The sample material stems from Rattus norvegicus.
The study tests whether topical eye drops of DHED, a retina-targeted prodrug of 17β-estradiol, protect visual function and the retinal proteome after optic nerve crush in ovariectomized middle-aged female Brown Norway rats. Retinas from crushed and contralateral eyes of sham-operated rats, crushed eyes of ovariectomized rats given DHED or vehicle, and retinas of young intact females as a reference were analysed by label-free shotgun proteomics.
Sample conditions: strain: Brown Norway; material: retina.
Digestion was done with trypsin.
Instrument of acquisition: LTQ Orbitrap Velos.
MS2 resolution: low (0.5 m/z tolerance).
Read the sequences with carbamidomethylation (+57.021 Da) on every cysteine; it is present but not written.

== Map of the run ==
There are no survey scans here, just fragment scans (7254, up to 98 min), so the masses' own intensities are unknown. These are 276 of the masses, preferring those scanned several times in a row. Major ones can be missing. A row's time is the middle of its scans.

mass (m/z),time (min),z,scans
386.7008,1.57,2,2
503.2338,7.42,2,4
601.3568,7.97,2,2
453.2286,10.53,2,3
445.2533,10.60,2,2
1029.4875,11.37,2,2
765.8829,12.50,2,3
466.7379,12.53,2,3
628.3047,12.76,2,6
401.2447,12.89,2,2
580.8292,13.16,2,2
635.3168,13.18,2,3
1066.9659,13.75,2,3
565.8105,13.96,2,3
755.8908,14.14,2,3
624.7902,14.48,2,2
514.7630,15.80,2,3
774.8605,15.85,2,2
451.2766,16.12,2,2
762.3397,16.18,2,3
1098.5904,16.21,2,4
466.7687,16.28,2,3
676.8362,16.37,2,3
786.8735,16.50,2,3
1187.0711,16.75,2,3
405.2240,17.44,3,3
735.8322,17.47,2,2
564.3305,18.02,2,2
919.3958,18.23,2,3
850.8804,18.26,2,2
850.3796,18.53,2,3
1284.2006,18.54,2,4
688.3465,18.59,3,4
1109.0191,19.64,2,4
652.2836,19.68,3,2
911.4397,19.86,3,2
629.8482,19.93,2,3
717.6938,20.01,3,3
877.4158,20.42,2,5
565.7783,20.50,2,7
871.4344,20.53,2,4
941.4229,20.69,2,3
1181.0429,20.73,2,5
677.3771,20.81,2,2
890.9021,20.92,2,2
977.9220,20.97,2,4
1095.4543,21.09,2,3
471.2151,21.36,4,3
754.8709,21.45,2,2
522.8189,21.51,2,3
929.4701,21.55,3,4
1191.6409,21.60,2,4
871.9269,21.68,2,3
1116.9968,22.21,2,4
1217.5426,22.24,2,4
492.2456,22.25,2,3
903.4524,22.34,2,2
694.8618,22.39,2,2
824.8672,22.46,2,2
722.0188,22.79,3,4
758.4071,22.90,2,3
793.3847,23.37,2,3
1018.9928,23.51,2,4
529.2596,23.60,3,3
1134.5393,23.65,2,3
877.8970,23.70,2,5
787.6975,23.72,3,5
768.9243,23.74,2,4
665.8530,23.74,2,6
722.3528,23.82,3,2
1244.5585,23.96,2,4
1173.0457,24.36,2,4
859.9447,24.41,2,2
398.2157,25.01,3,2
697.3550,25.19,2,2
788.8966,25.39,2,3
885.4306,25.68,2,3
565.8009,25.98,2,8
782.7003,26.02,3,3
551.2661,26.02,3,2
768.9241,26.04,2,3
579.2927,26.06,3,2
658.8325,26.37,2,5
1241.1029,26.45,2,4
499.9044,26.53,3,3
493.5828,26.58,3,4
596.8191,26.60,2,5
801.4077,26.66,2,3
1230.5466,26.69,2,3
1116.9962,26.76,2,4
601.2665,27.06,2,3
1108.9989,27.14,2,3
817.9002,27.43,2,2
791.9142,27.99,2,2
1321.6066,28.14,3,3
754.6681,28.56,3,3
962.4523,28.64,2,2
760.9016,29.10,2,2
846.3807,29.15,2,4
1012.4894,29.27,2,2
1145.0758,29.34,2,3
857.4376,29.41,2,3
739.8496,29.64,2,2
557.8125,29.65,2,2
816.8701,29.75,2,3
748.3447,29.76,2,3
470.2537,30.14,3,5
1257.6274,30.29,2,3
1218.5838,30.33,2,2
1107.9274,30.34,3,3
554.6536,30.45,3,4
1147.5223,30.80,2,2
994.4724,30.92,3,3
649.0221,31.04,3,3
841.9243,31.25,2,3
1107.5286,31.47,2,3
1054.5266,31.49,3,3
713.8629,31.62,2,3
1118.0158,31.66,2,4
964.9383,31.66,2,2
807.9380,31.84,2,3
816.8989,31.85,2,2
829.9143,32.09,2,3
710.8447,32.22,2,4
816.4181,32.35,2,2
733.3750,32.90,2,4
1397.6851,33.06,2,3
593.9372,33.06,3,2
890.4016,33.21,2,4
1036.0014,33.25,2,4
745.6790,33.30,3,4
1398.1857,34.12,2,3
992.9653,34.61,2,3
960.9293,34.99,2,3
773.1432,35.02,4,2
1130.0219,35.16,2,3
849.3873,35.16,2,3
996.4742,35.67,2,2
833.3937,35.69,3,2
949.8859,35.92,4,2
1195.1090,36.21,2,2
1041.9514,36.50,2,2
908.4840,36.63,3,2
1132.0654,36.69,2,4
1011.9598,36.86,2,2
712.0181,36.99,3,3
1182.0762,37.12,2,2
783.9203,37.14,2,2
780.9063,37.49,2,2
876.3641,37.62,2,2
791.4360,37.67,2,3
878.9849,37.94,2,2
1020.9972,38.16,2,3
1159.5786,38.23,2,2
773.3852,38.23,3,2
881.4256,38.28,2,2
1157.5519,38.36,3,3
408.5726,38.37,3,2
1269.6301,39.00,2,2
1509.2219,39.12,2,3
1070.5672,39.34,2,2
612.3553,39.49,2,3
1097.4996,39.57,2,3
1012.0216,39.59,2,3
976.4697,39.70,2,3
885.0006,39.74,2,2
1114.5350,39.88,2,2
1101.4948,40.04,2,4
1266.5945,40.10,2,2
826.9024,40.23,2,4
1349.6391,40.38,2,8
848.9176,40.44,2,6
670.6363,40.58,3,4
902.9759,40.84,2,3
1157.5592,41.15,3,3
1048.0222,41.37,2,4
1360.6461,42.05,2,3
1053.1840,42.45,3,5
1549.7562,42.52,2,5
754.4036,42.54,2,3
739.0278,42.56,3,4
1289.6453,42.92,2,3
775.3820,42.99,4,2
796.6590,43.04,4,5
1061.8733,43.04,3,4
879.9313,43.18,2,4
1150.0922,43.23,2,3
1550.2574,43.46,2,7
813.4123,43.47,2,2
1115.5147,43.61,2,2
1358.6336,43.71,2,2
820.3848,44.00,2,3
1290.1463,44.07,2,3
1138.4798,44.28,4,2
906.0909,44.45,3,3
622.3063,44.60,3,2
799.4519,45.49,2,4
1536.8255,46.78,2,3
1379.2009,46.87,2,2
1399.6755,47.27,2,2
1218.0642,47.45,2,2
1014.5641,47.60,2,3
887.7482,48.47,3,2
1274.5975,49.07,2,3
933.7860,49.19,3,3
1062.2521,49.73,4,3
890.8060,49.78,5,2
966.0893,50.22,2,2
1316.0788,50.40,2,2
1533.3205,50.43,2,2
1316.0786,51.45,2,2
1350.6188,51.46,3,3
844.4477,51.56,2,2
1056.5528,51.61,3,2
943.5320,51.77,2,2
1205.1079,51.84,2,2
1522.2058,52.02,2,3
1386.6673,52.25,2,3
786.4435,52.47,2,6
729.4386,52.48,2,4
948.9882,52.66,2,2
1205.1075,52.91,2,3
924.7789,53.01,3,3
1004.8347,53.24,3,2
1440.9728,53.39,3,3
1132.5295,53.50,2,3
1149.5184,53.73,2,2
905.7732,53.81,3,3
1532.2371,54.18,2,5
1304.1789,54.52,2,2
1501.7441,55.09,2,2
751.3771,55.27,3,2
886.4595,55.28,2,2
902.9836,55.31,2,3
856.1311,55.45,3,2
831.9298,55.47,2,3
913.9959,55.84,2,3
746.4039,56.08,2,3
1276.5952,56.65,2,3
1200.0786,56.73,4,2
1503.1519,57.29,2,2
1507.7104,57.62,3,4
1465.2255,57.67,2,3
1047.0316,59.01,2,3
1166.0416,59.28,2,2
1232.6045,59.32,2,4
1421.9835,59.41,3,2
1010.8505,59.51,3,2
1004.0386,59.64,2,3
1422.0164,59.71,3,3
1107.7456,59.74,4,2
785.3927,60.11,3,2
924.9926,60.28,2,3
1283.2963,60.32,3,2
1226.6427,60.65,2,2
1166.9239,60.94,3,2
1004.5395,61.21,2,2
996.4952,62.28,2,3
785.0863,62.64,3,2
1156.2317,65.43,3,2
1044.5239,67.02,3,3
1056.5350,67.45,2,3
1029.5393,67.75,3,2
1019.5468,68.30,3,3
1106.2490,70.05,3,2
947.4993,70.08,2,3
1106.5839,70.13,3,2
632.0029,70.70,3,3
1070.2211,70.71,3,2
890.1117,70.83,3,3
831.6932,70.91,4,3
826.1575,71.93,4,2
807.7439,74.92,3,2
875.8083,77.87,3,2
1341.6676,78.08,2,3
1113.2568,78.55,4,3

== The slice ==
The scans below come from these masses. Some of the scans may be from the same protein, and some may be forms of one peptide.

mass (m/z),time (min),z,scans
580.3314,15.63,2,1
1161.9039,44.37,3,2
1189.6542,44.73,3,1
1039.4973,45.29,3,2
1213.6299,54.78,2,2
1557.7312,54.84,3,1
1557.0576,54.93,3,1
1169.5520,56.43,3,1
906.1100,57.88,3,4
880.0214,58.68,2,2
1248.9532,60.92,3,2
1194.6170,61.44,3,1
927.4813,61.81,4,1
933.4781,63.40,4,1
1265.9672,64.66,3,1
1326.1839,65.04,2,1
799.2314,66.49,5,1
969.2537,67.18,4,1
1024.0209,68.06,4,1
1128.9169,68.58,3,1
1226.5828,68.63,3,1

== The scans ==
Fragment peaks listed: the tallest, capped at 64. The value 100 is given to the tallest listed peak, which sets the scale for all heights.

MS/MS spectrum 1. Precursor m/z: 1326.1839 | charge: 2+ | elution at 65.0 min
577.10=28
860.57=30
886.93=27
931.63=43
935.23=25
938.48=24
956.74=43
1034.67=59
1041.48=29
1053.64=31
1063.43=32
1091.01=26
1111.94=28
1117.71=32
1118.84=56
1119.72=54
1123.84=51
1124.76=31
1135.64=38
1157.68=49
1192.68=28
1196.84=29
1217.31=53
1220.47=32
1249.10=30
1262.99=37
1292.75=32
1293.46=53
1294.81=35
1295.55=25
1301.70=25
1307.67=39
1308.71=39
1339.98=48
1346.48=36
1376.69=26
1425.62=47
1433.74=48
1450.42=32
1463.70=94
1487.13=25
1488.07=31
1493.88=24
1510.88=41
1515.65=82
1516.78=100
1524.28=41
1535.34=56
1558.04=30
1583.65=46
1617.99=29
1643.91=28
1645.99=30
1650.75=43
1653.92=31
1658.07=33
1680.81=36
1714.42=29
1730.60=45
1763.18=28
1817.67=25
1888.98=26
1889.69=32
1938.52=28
Rank 1: HEPIGVCGAITPWN(+0.98)FPLLMLAWK (0.50)
Ions assigned: 1516.78 [y12], 1034.67 [b10], 1118.84 [y9], 1135.64 [b11], 1680.81 [b15], 1617.99 [y13]

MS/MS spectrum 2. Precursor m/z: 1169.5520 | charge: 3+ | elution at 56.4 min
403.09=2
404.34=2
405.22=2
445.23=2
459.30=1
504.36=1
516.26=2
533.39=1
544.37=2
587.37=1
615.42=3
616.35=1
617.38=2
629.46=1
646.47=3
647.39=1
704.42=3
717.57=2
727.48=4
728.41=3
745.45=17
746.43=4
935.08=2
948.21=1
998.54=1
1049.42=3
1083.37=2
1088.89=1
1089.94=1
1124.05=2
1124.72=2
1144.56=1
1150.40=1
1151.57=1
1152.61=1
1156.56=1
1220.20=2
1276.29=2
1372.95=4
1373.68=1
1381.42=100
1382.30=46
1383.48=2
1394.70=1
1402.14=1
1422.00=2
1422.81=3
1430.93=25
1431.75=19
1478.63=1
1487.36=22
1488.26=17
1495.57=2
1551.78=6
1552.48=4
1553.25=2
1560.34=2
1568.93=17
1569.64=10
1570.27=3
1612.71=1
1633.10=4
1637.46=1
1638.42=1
Rank 1: GALQYLVPILTQTLTKQDEN(+0.98)DDDDDWNPCK (0.55); GALQYLVPILTQTLTKQDENDDDDDWNPCK via the M+1 peak (0.30)
Ions assigned under the best match: 1381.42 [y23++], 1430.93 [y24++], 745.45 [b7], 1568.93 [y26++], 1552.48 [b27++], 1633.10 [y27++], 746.43 [b7 iso1], 727.48 [b7-H2O], 704.42 [y5], 646.47 [b6], 1049.42 [y8], 516.26 [b5-NH3], 1560.34 [y26-H2O++], 1220.20 [y20++], 647.39 [b6 iso1]

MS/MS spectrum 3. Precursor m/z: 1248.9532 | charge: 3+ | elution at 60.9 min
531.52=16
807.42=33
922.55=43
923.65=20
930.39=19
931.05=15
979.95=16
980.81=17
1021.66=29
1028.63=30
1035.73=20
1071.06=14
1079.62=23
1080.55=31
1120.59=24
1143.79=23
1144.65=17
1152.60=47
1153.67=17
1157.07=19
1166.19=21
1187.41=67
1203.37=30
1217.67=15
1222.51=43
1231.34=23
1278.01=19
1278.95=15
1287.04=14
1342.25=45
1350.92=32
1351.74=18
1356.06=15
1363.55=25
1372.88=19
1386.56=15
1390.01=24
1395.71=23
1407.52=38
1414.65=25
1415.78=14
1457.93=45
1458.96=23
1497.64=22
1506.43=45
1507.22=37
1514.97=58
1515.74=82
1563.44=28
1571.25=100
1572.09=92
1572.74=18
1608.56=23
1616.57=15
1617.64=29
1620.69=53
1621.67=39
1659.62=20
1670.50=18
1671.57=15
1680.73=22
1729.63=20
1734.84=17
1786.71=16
Rank 1: YLEVVLNTLQQASQAQVDKSDFDMVDYLNELR (0.99)
Ions assigned: 1571.25 [y27++], 1187.41 [y20++], 1514.97 [y26++], 1620.69 [y28++], 1152.60 [y9], 1457.93 [y25++], 922.55 [y7], 1222.51 [y21++], 1407.52 [y24++], 807.42 [y6], 1350.92 [y23++], 1028.63 [b9-NH3], 1021.66 [y8], 1414.65 [y11], 1079.62 [y18++], 1143.79 [y19++], 1166.19 [b21++], 923.65 [y7 iso1], 1729.63 [b30++], 930.39 [y15++], 1372.88 [b12], 1157.07 [b21-H2O++ or y30+++], 1670.50 [y29++], 1734.84 [y30++], 1153.67 [y9 iso1], 979.95 [y16++], 1415.78 [y11 iso1], 1287.04 [y22++]

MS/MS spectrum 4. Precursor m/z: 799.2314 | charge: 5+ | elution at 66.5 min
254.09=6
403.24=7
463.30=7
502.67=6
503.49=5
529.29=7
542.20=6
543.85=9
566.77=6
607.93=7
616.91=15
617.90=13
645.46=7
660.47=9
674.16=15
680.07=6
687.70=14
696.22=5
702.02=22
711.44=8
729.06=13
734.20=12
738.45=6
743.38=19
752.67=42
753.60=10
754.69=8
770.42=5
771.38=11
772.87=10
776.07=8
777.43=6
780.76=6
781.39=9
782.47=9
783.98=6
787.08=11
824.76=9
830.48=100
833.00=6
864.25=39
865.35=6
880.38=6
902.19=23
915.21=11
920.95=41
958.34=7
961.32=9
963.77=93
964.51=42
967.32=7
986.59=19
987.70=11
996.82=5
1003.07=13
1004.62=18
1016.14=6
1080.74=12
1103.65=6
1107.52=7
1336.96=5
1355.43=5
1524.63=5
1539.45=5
Rank 1: unknown

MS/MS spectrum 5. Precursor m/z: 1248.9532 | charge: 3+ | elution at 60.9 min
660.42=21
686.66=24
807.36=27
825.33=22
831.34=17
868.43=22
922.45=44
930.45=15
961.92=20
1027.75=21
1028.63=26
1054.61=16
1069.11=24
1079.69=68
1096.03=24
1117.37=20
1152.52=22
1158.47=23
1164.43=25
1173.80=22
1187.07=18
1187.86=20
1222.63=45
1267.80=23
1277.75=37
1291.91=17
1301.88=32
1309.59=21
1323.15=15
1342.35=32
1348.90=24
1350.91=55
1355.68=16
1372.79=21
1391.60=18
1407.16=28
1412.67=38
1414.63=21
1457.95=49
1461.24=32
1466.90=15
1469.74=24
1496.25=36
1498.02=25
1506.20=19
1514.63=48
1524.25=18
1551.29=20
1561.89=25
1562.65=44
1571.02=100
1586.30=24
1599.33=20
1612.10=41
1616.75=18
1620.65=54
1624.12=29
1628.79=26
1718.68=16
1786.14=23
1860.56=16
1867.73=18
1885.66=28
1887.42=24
The same precursor as scan 3 and at about the same time. Recurring here: scan 3's y20++, y21++, y23++, y24++, y25++, y26++, y27++ and y28++.
Rank 1: YLEVVLNTLQQASQAQVDKSDFDMVDYLNELR (0.99)
Ions assigned: 1571.02 [y27++], 1079.69 [y18++], 1350.91 [y23++], 1620.65 [y28++], 1457.95 [y25++], 1514.63 [y26++], 1222.63 [y21++], 922.45 [y7], 1412.67 [b25++], 1277.75 [y22-H2O++], 1301.88 [b11], 1407.16 [y24++], 807.36 [y6], 1028.63 [b9-NH3], 1469.74 [b26++], 1267.80 [y10], 1786.14 [b31++], 1152.52 [y9], 1173.80 [b10], 1372.79 [b12], 1414.63 [y11], 1551.29 [b27++], 1187.07 [y20++], 1616.75 [y13], 831.34 [b7], 1355.68 [b12-NH3], 930.45 [y15++]

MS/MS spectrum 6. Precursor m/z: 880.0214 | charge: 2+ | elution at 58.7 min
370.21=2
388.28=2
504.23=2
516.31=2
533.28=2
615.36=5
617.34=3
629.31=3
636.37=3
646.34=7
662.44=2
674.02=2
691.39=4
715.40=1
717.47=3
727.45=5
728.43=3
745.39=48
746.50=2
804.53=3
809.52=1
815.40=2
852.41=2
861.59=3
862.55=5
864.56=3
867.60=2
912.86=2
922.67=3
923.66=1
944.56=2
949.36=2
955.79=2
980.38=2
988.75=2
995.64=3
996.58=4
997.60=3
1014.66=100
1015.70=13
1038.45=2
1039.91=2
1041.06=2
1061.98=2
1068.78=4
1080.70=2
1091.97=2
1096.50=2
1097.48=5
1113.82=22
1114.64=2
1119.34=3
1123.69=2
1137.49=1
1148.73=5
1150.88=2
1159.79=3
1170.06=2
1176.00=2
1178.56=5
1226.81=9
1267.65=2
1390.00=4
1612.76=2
Rank 1: GALQYLVPILTQTLTK (0.99)
Ions assigned: 1014.66 [y9], 745.39 [b7], 1113.82 [y10], 1015.70 [y9 iso1], 1226.81 [y11], 646.34 [b6], 727.45 [b7-H2O], 1390.00 [y12], 996.58 [y9-H2O], 691.39 [y6], 1068.78 [b10], 629.31 [b6-NH3], 804.53 [y7], 717.47 [a7], 1114.64 [y10 iso1], 955.79 [b9], 533.28 [b5], 516.31 [b5-NH3], 746.50 [b7 iso1]

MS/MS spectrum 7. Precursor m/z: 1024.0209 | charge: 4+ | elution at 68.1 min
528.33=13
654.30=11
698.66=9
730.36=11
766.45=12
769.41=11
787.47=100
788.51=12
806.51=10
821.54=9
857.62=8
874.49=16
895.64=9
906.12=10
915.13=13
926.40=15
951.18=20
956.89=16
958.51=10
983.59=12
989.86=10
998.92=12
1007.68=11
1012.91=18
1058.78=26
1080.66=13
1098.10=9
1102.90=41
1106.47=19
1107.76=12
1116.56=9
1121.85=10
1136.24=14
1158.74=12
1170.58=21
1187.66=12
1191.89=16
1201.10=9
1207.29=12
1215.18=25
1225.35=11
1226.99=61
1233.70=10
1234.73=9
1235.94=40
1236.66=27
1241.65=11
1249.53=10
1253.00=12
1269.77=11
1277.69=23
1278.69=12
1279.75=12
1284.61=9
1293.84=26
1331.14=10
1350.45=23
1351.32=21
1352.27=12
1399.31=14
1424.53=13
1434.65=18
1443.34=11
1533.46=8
Rank 1: KAEAFQMYQ(+0.98)EAAQLDMLLEKLPQVAEEISGPLTSANK (0.40); KAEAFQMYQEAAQLDMLLEKLPQVAEEISGPLTSANK via the M+1 peak (0.15); KAEAFQMYQEAAQ(+0.98)LDMLLEKLPQVAEEISGPLTSANK (0.15); KAEAFQ(+0.98)MYQEAAQLDMLLEKLPQVAEEISGPLTSANK (0.05)
Ions assigned under the best match: 787.47 [y8], 1226.99 [b21++], 1102.90 [b29+++], 1170.58 [b20++], 1106.47 [b19++], 874.49 [y9], 788.51 [y8 iso1], 730.36 [y7], 769.41 [y8-H2O], 806.51 [b7], 1116.56 [y11]

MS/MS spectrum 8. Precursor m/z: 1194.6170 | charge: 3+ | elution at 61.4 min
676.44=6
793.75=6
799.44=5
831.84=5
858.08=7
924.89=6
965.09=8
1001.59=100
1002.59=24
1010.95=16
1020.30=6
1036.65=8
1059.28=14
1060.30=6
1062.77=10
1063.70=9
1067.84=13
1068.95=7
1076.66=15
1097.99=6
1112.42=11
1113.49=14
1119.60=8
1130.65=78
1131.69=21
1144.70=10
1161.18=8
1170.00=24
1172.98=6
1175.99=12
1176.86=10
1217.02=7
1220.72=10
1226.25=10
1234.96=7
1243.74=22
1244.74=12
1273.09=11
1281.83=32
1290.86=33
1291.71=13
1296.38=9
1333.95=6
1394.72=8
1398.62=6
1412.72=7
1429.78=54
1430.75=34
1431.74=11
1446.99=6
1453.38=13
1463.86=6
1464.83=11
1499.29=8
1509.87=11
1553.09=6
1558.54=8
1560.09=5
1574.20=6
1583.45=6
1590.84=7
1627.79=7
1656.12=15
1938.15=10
Rank 1: NLVTLPHTTATAILCSDETIWLEPEVLFSGPR via the M+1 peak (0.90)
Ions assigned: 1001.59 [y9], 1130.65 [y10], 1429.78 [y12], 1430.75 [y12 iso1], 1290.86 [b23++], 1281.83 [b23-H2O++], 1170.00 [b21++], 1002.59 [y9 iso1], 1243.74 [y11], 1010.95 [b19-H2O++], 1076.66 [b20++], 1059.28 [y18-H2O++], 1453.38 [b26++], 1067.84 [b20-H2O++ or y18++], 1244.74 [y11 iso1], 1509.87 [b27++], 1938.15 [b18], 1220.72 [b12], 1226.25 [b22++], 1394.72 [b25-H2O++ or y25-H2O++], 1627.79 [y29++], 1412.72 [y12-NH3], 1333.95 [b13], 1446.99 [b14], 1020.30 [b19++], 676.44 [y6], 1583.45 [b28++]

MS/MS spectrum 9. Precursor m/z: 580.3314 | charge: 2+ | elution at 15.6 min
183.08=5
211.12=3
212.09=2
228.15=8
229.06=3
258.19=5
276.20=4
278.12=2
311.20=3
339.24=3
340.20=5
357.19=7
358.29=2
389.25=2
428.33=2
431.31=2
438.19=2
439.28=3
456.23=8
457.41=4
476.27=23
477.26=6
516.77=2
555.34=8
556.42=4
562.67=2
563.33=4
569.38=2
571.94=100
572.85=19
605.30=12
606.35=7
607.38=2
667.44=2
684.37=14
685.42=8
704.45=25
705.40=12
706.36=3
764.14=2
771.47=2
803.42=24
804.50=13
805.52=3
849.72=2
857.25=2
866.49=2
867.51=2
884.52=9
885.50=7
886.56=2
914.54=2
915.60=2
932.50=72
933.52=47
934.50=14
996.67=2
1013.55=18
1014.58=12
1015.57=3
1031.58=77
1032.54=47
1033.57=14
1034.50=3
Rank 1: KVEVVESIEK (0.99)
Ions assigned: 1031.58 [y9], 932.50 [y8], 933.52 [y8 iso1], 1032.54 [y9 iso1], 704.45 [y6], 803.42 [y7], 476.27 [y4], 1013.55 [b9], 684.37 [b6], 804.50 [y7 iso1], 1014.58 [b9 iso1], 705.40 [y6 iso1], 605.30 [y5], 884.52 [b8], 685.42 [b6 iso1], 456.23 [b4], 555.34 [b5], 228.15 [b2], 357.19 [b3], 477.26 [y4 iso1], 258.19 [y2-H2O], 340.20 [b3-NH3], 556.42 [b5 iso1], 276.20 [y2], 211.12 [b2-NH3], 339.24 [b3-H2O], 439.28 [b4-NH3], 914.54 [y8-H2O], 866.49 [b8-H2O], 996.67 [b9-NH3], 358.29 [b3 iso1], 389.25 [y3], 438.19 [b4-H2O], 771.47 [b7]

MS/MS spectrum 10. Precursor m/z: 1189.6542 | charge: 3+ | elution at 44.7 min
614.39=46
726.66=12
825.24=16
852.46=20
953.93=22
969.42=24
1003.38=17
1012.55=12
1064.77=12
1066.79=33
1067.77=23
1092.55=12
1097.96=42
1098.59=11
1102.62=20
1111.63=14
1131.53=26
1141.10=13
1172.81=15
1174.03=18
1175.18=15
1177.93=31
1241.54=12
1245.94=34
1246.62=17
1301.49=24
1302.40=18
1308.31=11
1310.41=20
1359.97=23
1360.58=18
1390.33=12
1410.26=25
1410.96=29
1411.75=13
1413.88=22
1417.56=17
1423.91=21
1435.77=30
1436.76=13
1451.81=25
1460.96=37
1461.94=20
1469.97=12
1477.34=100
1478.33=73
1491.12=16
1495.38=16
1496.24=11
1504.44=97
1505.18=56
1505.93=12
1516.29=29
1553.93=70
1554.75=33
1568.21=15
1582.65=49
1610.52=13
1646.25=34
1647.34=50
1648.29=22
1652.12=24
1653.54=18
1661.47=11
Rank 1: YIAIVSTTVETKEPEKEIRPALELLEPIEQK (0.99)
Ions assigned: 1477.34 [b26++], 1504.44 [y26++], 1553.93 [y27++], 1647.34 [b29++], 1582.65 [b28++], 614.39 [y5], 1097.96 [y29+++], 1460.96 [y25++], 1646.25 [y29++], 1245.94 [y21++], 1066.79 [y18++], 1435.77 [b13], 1131.53 [y19++], 1410.26 [y24++], 969.42 [y8], 1359.97 [y23++], 953.93 [y16++], 1310.41 [y22++], 1003.38 [y26+++], 1610.52 [y28++], 1436.76 [b13 iso1], 1098.59 [y9]

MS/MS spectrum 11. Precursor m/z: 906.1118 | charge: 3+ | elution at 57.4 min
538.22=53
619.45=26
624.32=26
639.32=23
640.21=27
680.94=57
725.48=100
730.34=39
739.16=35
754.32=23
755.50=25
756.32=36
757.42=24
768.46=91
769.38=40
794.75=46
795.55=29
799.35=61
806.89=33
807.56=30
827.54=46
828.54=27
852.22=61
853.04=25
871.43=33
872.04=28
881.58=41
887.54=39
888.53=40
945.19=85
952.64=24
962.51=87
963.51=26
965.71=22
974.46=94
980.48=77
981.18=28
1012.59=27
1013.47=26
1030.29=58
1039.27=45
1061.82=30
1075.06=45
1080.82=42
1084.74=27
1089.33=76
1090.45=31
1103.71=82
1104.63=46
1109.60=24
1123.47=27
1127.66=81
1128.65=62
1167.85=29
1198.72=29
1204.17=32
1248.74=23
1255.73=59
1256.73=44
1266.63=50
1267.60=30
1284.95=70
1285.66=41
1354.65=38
Rank 1: APTLEAMRDVYIVQDLM(+15.99)DTDLYK (0.95)
Ions assigned: 852.22 [b15++], 680.94 [b12++], 538.22 [y4], 794.75 [b14++], 1285.66 [b22++], 730.34 [b13++], 1204.17 [b21++], 1167.85 [y19++], 1084.74 [b10], 624.32 [b11++], 754.32 [y6], 639.32 [y5]

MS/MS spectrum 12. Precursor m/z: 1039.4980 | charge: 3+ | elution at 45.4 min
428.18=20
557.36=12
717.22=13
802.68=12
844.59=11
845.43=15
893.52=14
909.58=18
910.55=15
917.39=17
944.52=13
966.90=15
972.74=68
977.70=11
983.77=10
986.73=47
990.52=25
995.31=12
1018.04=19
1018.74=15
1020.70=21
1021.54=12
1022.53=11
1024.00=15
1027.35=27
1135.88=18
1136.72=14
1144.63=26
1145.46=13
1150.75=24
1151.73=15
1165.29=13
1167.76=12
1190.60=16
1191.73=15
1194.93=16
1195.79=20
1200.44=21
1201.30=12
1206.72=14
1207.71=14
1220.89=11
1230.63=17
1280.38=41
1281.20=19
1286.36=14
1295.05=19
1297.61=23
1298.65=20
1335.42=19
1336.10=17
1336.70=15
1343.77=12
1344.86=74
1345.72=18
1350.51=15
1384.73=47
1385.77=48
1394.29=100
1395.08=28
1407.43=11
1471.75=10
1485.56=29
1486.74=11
Rank 1: unidentified

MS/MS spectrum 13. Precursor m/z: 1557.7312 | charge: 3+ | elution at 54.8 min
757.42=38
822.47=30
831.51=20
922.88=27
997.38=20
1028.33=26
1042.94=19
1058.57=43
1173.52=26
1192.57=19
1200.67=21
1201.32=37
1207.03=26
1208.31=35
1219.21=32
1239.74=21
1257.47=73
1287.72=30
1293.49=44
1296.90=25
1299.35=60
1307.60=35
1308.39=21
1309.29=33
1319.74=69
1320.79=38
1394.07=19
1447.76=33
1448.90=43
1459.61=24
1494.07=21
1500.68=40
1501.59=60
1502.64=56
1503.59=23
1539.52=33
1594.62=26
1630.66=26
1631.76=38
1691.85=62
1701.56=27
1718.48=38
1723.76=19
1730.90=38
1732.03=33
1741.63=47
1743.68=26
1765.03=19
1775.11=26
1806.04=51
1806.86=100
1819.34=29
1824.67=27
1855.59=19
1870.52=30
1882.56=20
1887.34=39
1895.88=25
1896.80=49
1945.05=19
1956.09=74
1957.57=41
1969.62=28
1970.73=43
Rank 1: GLATFCLDKEALKDEYDDLSDLTPAQQETLNDWDSQFTFK via the M+3 peak (0.90)
Ions assigned: 1257.47 [b22++], 1319.74 [b12], 1691.85 [b15], 1501.59 [y12], 1502.64 [y12 iso1], 1806.04 [b32++], 1058.57 [y8], 1320.79 [b12 iso1], 757.42 [y6], 1307.60 [b23++], 1447.76 [b13], 1287.72 [y10], 1028.33 [y17++], 1173.52 [y9], 1630.66 [y13], 1895.88 [y32++], 1200.67 [b21++], 1192.57 [y20++], 1394.07 [y35+++], 1042.94 [b18++]

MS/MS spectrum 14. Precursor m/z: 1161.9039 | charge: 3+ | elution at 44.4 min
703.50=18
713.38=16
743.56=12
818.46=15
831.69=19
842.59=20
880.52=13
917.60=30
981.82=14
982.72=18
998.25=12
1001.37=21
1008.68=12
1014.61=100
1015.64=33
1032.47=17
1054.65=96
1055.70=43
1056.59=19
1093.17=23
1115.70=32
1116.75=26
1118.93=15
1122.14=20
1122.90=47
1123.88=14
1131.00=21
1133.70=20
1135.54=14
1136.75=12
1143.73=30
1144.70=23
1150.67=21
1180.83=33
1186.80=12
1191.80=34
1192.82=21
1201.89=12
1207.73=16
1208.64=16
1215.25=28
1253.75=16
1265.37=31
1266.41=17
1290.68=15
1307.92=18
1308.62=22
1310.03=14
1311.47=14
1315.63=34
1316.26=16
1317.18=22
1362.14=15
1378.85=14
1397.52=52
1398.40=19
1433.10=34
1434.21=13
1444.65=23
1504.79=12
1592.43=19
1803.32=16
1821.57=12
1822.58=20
Rank 1: ESCLEAYTGIVQGLKGDQEN(+0.98)VHPDVMLVQPR (0.65); ESCLEAYTGIVQGLKGDQ(+0.98)ENVHPDVMLVQPR (0.15); ESCLEAYTGIVQ(+0.98)GLKGDQENVHPDVMLVQPR (0.10)
Ions assigned under the best match: 1054.65 [y9], 1397.52 [y25++], 1055.70 [y9 iso1], 1191.80 [y10], 1433.10 [y26++], 1180.83 [y21++], 1265.37 [y23++], 917.60 [y16++], 1131.00 [y20++], 1192.82 [y10 iso1], 842.59 [y7], 703.50 [y12++], 1316.26 [y24++], 1362.14 [b25-H2O++], 1290.68 [y11], 1504.79 [b14-NH3], 743.56 [y6]

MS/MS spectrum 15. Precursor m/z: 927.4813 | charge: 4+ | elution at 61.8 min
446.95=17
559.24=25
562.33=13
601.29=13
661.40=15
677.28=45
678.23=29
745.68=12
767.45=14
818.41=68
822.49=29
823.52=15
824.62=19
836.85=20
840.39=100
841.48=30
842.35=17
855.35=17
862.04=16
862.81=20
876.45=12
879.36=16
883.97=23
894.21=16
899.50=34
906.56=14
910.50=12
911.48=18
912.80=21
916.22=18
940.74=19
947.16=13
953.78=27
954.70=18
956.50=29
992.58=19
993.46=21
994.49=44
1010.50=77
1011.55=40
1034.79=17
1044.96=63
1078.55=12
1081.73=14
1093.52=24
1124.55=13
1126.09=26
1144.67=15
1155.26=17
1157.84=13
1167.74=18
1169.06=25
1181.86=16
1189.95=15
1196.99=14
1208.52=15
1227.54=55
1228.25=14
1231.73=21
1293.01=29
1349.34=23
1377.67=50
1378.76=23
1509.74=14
Rank 1: VKTSTVDLPIESQLLWQLDR(+0.98)EMLGLYTENEGK (0.70); VKTSTVDLPIESQLLWQLDREMLGLYTENEGK via the M+1 peak (0.05); VKTSTVDLPIESQ(+0.98)LLWQLDREMLGLYTENEGK (0.05)
Ions assigned under the best match: 840.39 [y7], 1010.50 [y9], 818.41 [b21+++], 1044.96 [b27+++], 1227.54 [b21++], 1377.67 [b24++], 677.28 [y6], 1011.55 [y9 iso1], 841.48 [y7 iso1], 1293.01 [b22++], 559.24 [y5-NH3], 1349.34 [b23++], 992.58 [y9-H2O], 1155.26 [y19++], 562.33 [y10++]

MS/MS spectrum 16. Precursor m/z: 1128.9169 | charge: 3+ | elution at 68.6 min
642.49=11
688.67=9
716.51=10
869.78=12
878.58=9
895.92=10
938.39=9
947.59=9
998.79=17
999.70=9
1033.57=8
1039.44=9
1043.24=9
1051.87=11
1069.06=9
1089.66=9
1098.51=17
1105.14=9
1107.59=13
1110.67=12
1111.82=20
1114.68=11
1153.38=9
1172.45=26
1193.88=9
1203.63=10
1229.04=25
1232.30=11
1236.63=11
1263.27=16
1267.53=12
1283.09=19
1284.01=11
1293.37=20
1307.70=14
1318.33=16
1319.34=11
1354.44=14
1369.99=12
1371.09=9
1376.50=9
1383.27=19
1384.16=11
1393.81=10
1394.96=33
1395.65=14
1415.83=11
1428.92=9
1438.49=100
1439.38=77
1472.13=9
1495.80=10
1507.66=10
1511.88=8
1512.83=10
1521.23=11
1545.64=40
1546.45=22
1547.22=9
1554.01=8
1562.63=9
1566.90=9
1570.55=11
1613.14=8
Rank 1: YMTISGFQ(+0.98)IEETIDRETSGNLENLLLAVVK (0.65); YMTISGFQIEETIDRETSGNLENLLLAVVK via the M+1 peak (0.10)
Ions assigned under the best match: 1438.49 [y26++], 1545.64 [y28++], 1394.96 [y25++], 1172.45 [y21++], 1229.04 [y22++], 1111.82 [y10], 1293.37 [y23++], 998.79 [y9], 1369.99 [y13], 869.78 [y8], 1521.23 [b27++], 1570.55 [b28++], 1043.24 [y19++ or b18-H2O++], 1428.92 [b25++], 878.58 [y16++], 1371.09 [y13 iso1], 999.70 [y9 iso1]

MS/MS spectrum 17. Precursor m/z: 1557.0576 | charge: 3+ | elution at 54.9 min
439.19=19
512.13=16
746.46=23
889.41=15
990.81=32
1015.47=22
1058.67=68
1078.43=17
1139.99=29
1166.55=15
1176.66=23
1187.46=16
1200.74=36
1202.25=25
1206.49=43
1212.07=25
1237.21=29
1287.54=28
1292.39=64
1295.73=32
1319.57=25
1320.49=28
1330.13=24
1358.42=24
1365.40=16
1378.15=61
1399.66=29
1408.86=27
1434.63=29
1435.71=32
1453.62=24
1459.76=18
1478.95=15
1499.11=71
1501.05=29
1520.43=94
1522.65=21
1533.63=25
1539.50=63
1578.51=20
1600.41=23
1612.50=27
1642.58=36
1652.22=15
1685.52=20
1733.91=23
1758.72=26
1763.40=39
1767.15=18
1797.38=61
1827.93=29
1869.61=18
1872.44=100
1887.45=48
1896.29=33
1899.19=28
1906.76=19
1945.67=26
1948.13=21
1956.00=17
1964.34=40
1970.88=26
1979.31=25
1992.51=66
Rank 1: GLATFCLDKEALKDEYDDLSDLTPAQQETLNDWDSQFTFK via the M+1 peak (0.90)
Ions assigned: 1058.67 [y8], 1292.39 [y22++], 1206.49 [b11], 1200.74 [b21++], 1896.29 [y32++], 1287.54 [y10], 1899.19 [b33++], 1758.72 [y14], 1319.57 [b12], 1767.15 [y30++], 1078.43 [y18++]

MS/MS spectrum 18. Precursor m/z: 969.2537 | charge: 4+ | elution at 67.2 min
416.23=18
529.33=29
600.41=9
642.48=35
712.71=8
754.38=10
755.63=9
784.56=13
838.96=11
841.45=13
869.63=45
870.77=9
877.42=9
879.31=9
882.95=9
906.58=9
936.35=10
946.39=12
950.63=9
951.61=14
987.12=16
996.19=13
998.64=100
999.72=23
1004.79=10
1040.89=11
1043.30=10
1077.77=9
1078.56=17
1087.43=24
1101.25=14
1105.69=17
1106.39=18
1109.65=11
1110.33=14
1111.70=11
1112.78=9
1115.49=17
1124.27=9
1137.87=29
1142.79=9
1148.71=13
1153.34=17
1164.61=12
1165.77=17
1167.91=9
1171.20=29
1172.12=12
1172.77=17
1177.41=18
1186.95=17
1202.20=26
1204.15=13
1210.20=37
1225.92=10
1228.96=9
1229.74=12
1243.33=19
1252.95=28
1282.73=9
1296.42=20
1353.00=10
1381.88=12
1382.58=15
Rank 1: VFDKYMTISGFQIEETIDRETSGNLENLLLAVVK via the M+1 peak (0.45); VFDKYMTISGFQIEETIDR(+0.98)ETSGNLENLLLAVVK (0.20); VFDKYMTISGFQ(+0.98)IEETIDRETSGNLENLLLAVVK (0.15)
Ions assigned under the best match: 998.64 [y9], 869.63 [y8], 1210.20 [b32+++], 642.48 [y6], 529.33 [y5], 1137.87 [b19++], 1202.20 [b20++], 999.72 [y9 iso1], 1296.42 [b22++], 416.23 [y4], 1381.88 [b24++], 1111.70 [y10], 1225.92 [y11], 1043.30 [y19++], 1228.96 [y22++], 870.77 [y8 iso1], 1112.78 [y10 iso1], 1282.73 [y12], 755.63 [y7]

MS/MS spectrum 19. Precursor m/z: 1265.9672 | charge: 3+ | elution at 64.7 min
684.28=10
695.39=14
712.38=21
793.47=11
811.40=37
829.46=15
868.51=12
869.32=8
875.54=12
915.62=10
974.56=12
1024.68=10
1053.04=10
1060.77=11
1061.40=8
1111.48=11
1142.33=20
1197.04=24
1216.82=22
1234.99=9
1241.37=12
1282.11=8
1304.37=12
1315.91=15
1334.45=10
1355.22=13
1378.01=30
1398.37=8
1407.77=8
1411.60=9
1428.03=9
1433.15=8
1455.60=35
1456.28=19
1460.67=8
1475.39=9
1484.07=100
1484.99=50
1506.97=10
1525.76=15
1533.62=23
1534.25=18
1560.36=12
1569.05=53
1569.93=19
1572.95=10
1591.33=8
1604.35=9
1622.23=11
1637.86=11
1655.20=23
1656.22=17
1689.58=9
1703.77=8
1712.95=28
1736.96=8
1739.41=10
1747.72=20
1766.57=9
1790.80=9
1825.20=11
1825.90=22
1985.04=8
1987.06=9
Rank 1: GTGGVDTAAVGGVFDVSN(+0.98)ADRLGFSEVELVQMVVDGVK (0.85)
Ions assigned: 1484.07 [y28++], 1569.05 [y30++], 811.40 [b10-H2O], 1455.60 [y27++], 1378.01 [y25++], 1712.95 [y33++], 1197.04 [y22++], 1216.82 [y11], 712.38 [b9-H2O], 1747.72 [b35++], 1534.25 [y29++], 1315.91 [y12], 829.46 [b10], 1355.22 [b28++], 868.51 [b11-H2O or y16++], 1304.37 [y24++], 875.54 [y8], 974.56 [y9 or b21++], 1241.37 [b26++], 1060.77 [y19++], 1024.68 [b13-H2O], 915.62 [a12]

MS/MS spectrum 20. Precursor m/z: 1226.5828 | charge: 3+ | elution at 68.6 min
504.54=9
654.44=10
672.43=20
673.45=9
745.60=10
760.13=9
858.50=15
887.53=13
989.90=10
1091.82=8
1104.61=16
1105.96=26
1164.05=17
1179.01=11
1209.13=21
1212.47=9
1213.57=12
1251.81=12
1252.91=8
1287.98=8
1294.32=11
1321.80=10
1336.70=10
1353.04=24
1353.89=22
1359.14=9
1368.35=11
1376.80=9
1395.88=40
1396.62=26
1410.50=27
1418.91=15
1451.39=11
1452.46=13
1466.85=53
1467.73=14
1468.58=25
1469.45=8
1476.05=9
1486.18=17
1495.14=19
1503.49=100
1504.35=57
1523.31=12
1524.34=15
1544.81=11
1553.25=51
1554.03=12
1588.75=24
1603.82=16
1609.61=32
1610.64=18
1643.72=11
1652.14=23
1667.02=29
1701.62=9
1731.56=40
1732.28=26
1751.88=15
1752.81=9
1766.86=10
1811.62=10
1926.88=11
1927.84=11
Rank 1: SKEDLVSQGFTEFTIEDFHN(+0.98)TFMDLIEQVEK (0.30)
Ions assigned: 1503.49 [y25++], 1466.85 [b25++], 1553.25 [y26++], 1395.88 [y23++], 1731.56 [y29++], 1609.61 [y27++], 1468.58 [b13], 672.43 [b6], 1104.61 [y9], 858.50 [y7], 1751.88 [y14], 887.53 [b8], 1251.81 [y10], 1451.39 [y24-H2O++], 1927.84 [b17 iso1], 1294.32 [y21++], 1926.88 [b17], 1179.01 [y19++], 654.44 [b6-H2O], 745.60 [y6], 1321.80 [b12], 673.45 [b6 iso1], 1752.81 [y14 iso1], 1469.45 [b13 iso1], 1252.91 [y10 iso1], 1287.98 [b22++]

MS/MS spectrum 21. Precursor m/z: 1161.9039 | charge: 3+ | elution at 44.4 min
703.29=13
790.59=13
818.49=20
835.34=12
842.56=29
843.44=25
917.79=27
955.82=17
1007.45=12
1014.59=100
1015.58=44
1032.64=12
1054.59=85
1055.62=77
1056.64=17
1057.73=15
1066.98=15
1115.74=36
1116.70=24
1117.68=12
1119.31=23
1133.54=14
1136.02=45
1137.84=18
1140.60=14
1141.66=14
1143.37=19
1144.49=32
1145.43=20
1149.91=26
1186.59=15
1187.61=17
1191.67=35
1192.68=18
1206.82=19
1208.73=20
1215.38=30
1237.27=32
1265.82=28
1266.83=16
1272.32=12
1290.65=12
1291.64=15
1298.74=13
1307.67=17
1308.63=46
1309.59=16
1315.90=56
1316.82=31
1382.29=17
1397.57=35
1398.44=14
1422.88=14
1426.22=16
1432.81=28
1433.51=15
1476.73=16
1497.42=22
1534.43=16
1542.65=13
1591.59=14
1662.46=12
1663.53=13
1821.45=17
Rank 1: ESCLEAYTGIVQGLKGDQEN(+0.98)VHPDVMLVQPR (0.65); ESCLEAYTGIVQGLKGDQ(+0.98)ENVHPDVMLVQPR (0.15); ESCLEAYTGIVQGLKGDQENVHPDVMLVQ(+0.98)PR (0.10)
Ions assigned under the best match: 1054.59 [y9], 1315.90 [y24++], 1397.57 [y25++], 1191.67 [y10], 1237.27 [y22++], 1215.38 [b22++], 842.56 [y7], 1265.82 [y23++], 1206.82 [b22-H2O++], 1192.68 [y10 iso1], 1433.51 [y26++], 1066.98 [y19++], 1542.65 [b28++], 1290.65 [y11], 835.34 [b7-H2O]

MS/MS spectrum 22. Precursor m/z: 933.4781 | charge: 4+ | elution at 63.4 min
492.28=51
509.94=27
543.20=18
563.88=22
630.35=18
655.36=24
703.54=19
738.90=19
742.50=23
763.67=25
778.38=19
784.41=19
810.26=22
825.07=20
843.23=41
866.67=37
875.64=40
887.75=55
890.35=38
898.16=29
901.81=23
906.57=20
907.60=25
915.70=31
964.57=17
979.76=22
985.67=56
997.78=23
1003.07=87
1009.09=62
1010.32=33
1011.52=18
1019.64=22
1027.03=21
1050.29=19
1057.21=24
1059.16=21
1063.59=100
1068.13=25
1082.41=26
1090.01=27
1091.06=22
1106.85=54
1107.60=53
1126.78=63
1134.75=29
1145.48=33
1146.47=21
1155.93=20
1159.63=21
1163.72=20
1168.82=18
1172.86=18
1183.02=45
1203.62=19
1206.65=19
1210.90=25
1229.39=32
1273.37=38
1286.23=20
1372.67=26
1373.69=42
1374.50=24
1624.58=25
Rank 1: ALIDMYAEGVADLDEIVLHYPYIPPGEKEASLAK (0.90)
Ions assigned: 1126.78 [y11], 1009.09 [y28+++], 985.67 [y27+++], 1183.02 [y32+++], 875.64 [y8], 890.35 [y24+++], 866.67 [y23+++], 1145.48 [y31+++], 1134.75 [b11], 907.60 [b8], 997.78 [y18-H2O++], 778.38 [b7], 964.57 [b9]

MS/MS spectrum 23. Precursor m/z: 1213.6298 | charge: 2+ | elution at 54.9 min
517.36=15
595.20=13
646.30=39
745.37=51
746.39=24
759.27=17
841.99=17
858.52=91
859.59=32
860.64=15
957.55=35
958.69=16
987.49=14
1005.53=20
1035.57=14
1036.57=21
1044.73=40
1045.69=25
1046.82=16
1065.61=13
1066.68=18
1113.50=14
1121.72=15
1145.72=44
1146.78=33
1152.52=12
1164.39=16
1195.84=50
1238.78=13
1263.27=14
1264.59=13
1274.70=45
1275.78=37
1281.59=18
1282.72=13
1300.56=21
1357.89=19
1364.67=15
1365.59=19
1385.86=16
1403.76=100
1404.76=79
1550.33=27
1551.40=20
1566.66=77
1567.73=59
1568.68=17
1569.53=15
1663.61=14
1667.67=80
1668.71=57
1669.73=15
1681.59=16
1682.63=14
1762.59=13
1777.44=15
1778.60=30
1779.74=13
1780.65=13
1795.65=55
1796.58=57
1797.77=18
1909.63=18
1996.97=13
Rank 1: ISTESIQTYEETSVIVETVIGK (0.99)
Ions assigned: 1403.76 [y13], 858.52 [y8], 1667.67 [y15], 1404.76 [y13 iso1], 1566.66 [y14], 1567.73 [y14 iso1], 1668.71 [y15 iso1], 745.37 [y7], 1274.70 [y12], 1145.72 [y11], 1044.73 [y10], 646.30 [y6], 1275.78 [y12 iso1], 957.55 [y9], 1146.78 [y11 iso1], 859.59 [y8 iso1], 1045.69 [y10 iso1], 746.39 [y7 iso1], 1005.53 [b9-H2O], 1365.59 [b12-NH3], 1281.59 [b11], 759.27 [b7], 958.69 [y9 iso1], 517.36 [y5], 1364.67 [b12-H2O], 1113.50 [y20++], 1282.72 [b11 iso1], 1264.59 [b11-NH3], 1152.52 [b10]

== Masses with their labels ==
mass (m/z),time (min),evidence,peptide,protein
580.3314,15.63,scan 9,KVEVVESIEK,Bfsp1
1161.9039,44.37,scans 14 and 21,ESCLEAYTGIVQGLKGDQEN(+0.98)VHPDVMLVQPR (site uncertain),Kpnb1
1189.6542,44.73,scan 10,YIAIVSTTVETKEPEKEIRPALELLEPIEQK,Gdi2
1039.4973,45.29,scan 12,unknown,-
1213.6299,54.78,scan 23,ISTESIQTYEETSVIVETVIGK,Bfsp1
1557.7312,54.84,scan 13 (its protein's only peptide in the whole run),GLATFCLDKEALKDEYDDLSDLTPAQQETLNDWDSQFTFK via the M+3 peak,Pgrmc1 (rests on one peptide)
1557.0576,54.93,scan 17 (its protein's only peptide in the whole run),GLATFCLDKEALKDEYDDLSDLTPAQQETLNDWDSQFTFK via the M+1 peak,Pgrmc1 (rests on one peptide)
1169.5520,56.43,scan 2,GALQYLVPILTQTLTKQDEN(+0.98)DDDDDWNPCK (modification uncertain),Kpnb1
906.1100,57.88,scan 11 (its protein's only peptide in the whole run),APTLEAMRDVYIVQDLM(+15.99)DTDLYK,a variant or close relative of Mapk1 (rests on one peptide)
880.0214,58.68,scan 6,GALQYLVPILTQTLTK,Kpnb1
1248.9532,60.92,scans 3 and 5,YLEVVLNTLQQASQAQVDKSDFDMVDYLNELR,Kpnb1
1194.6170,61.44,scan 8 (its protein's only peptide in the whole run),NLVTLPHTTATAILCSDETIWLEPEVLFSGPR via the M+1 peak,Rpe65 (rests on one peptide)
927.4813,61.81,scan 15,VKTSTVDLPIESQLLWQLDR(+0.98)EMLGLYTENEGK (modification uncertain),Hspa4
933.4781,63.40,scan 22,ALIDMYAEGVADLDEIVLHYPYIPPGEKEASLAK,Gsta3
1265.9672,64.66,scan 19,GTGGVDTAAVGGVFDVSN(+0.98)ADRLGFSEVELVQMVVDGVK,Ckb
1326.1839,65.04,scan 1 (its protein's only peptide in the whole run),HEPIGVCGAITPWN(+0.98)FPLLMLAWK (uncertain),"Aldh1a3, if the peptide is right (rests on one peptide)"
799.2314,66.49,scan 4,unknown,-
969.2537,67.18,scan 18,VFDKYMTISGFQIEETIDRETSGNLENLLLAVVK via the M+1 peak (only a guess),"Anxa5, if the peptide is right"
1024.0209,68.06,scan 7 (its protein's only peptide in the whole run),KAEAFQMYQ(+0.98)EAAQLDMLLEKLPQVAEEISGPLTSANK (only a guess),"Flot1, if the peptide is right (rests on one peptide)"
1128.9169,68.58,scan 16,YMTISGFQ(+0.98)IEETIDRETSGNLENLLLAVVK (uncertain),"Anxa5, if the peptide is right"
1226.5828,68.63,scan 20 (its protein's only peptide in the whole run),SKEDLVSQGFTEFTIEDFHN(+0.98)TFMDLIEQVEK (only a guess),"Otub1, if the peptide is right (rests on one peptide)"

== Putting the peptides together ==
- Scans 2, 3, 5, 6, 14 and 21: 4 peptides of Importin subunit beta-1 (Kpnb1, P52296). These scans cover residues 316-345 and 730-792 of its 875 residues.
- Scans 9 and 23: 2 peptides of Filensin (Bfsp1, F1M8F1). These scans cover residues 616-647 of its 664 residues.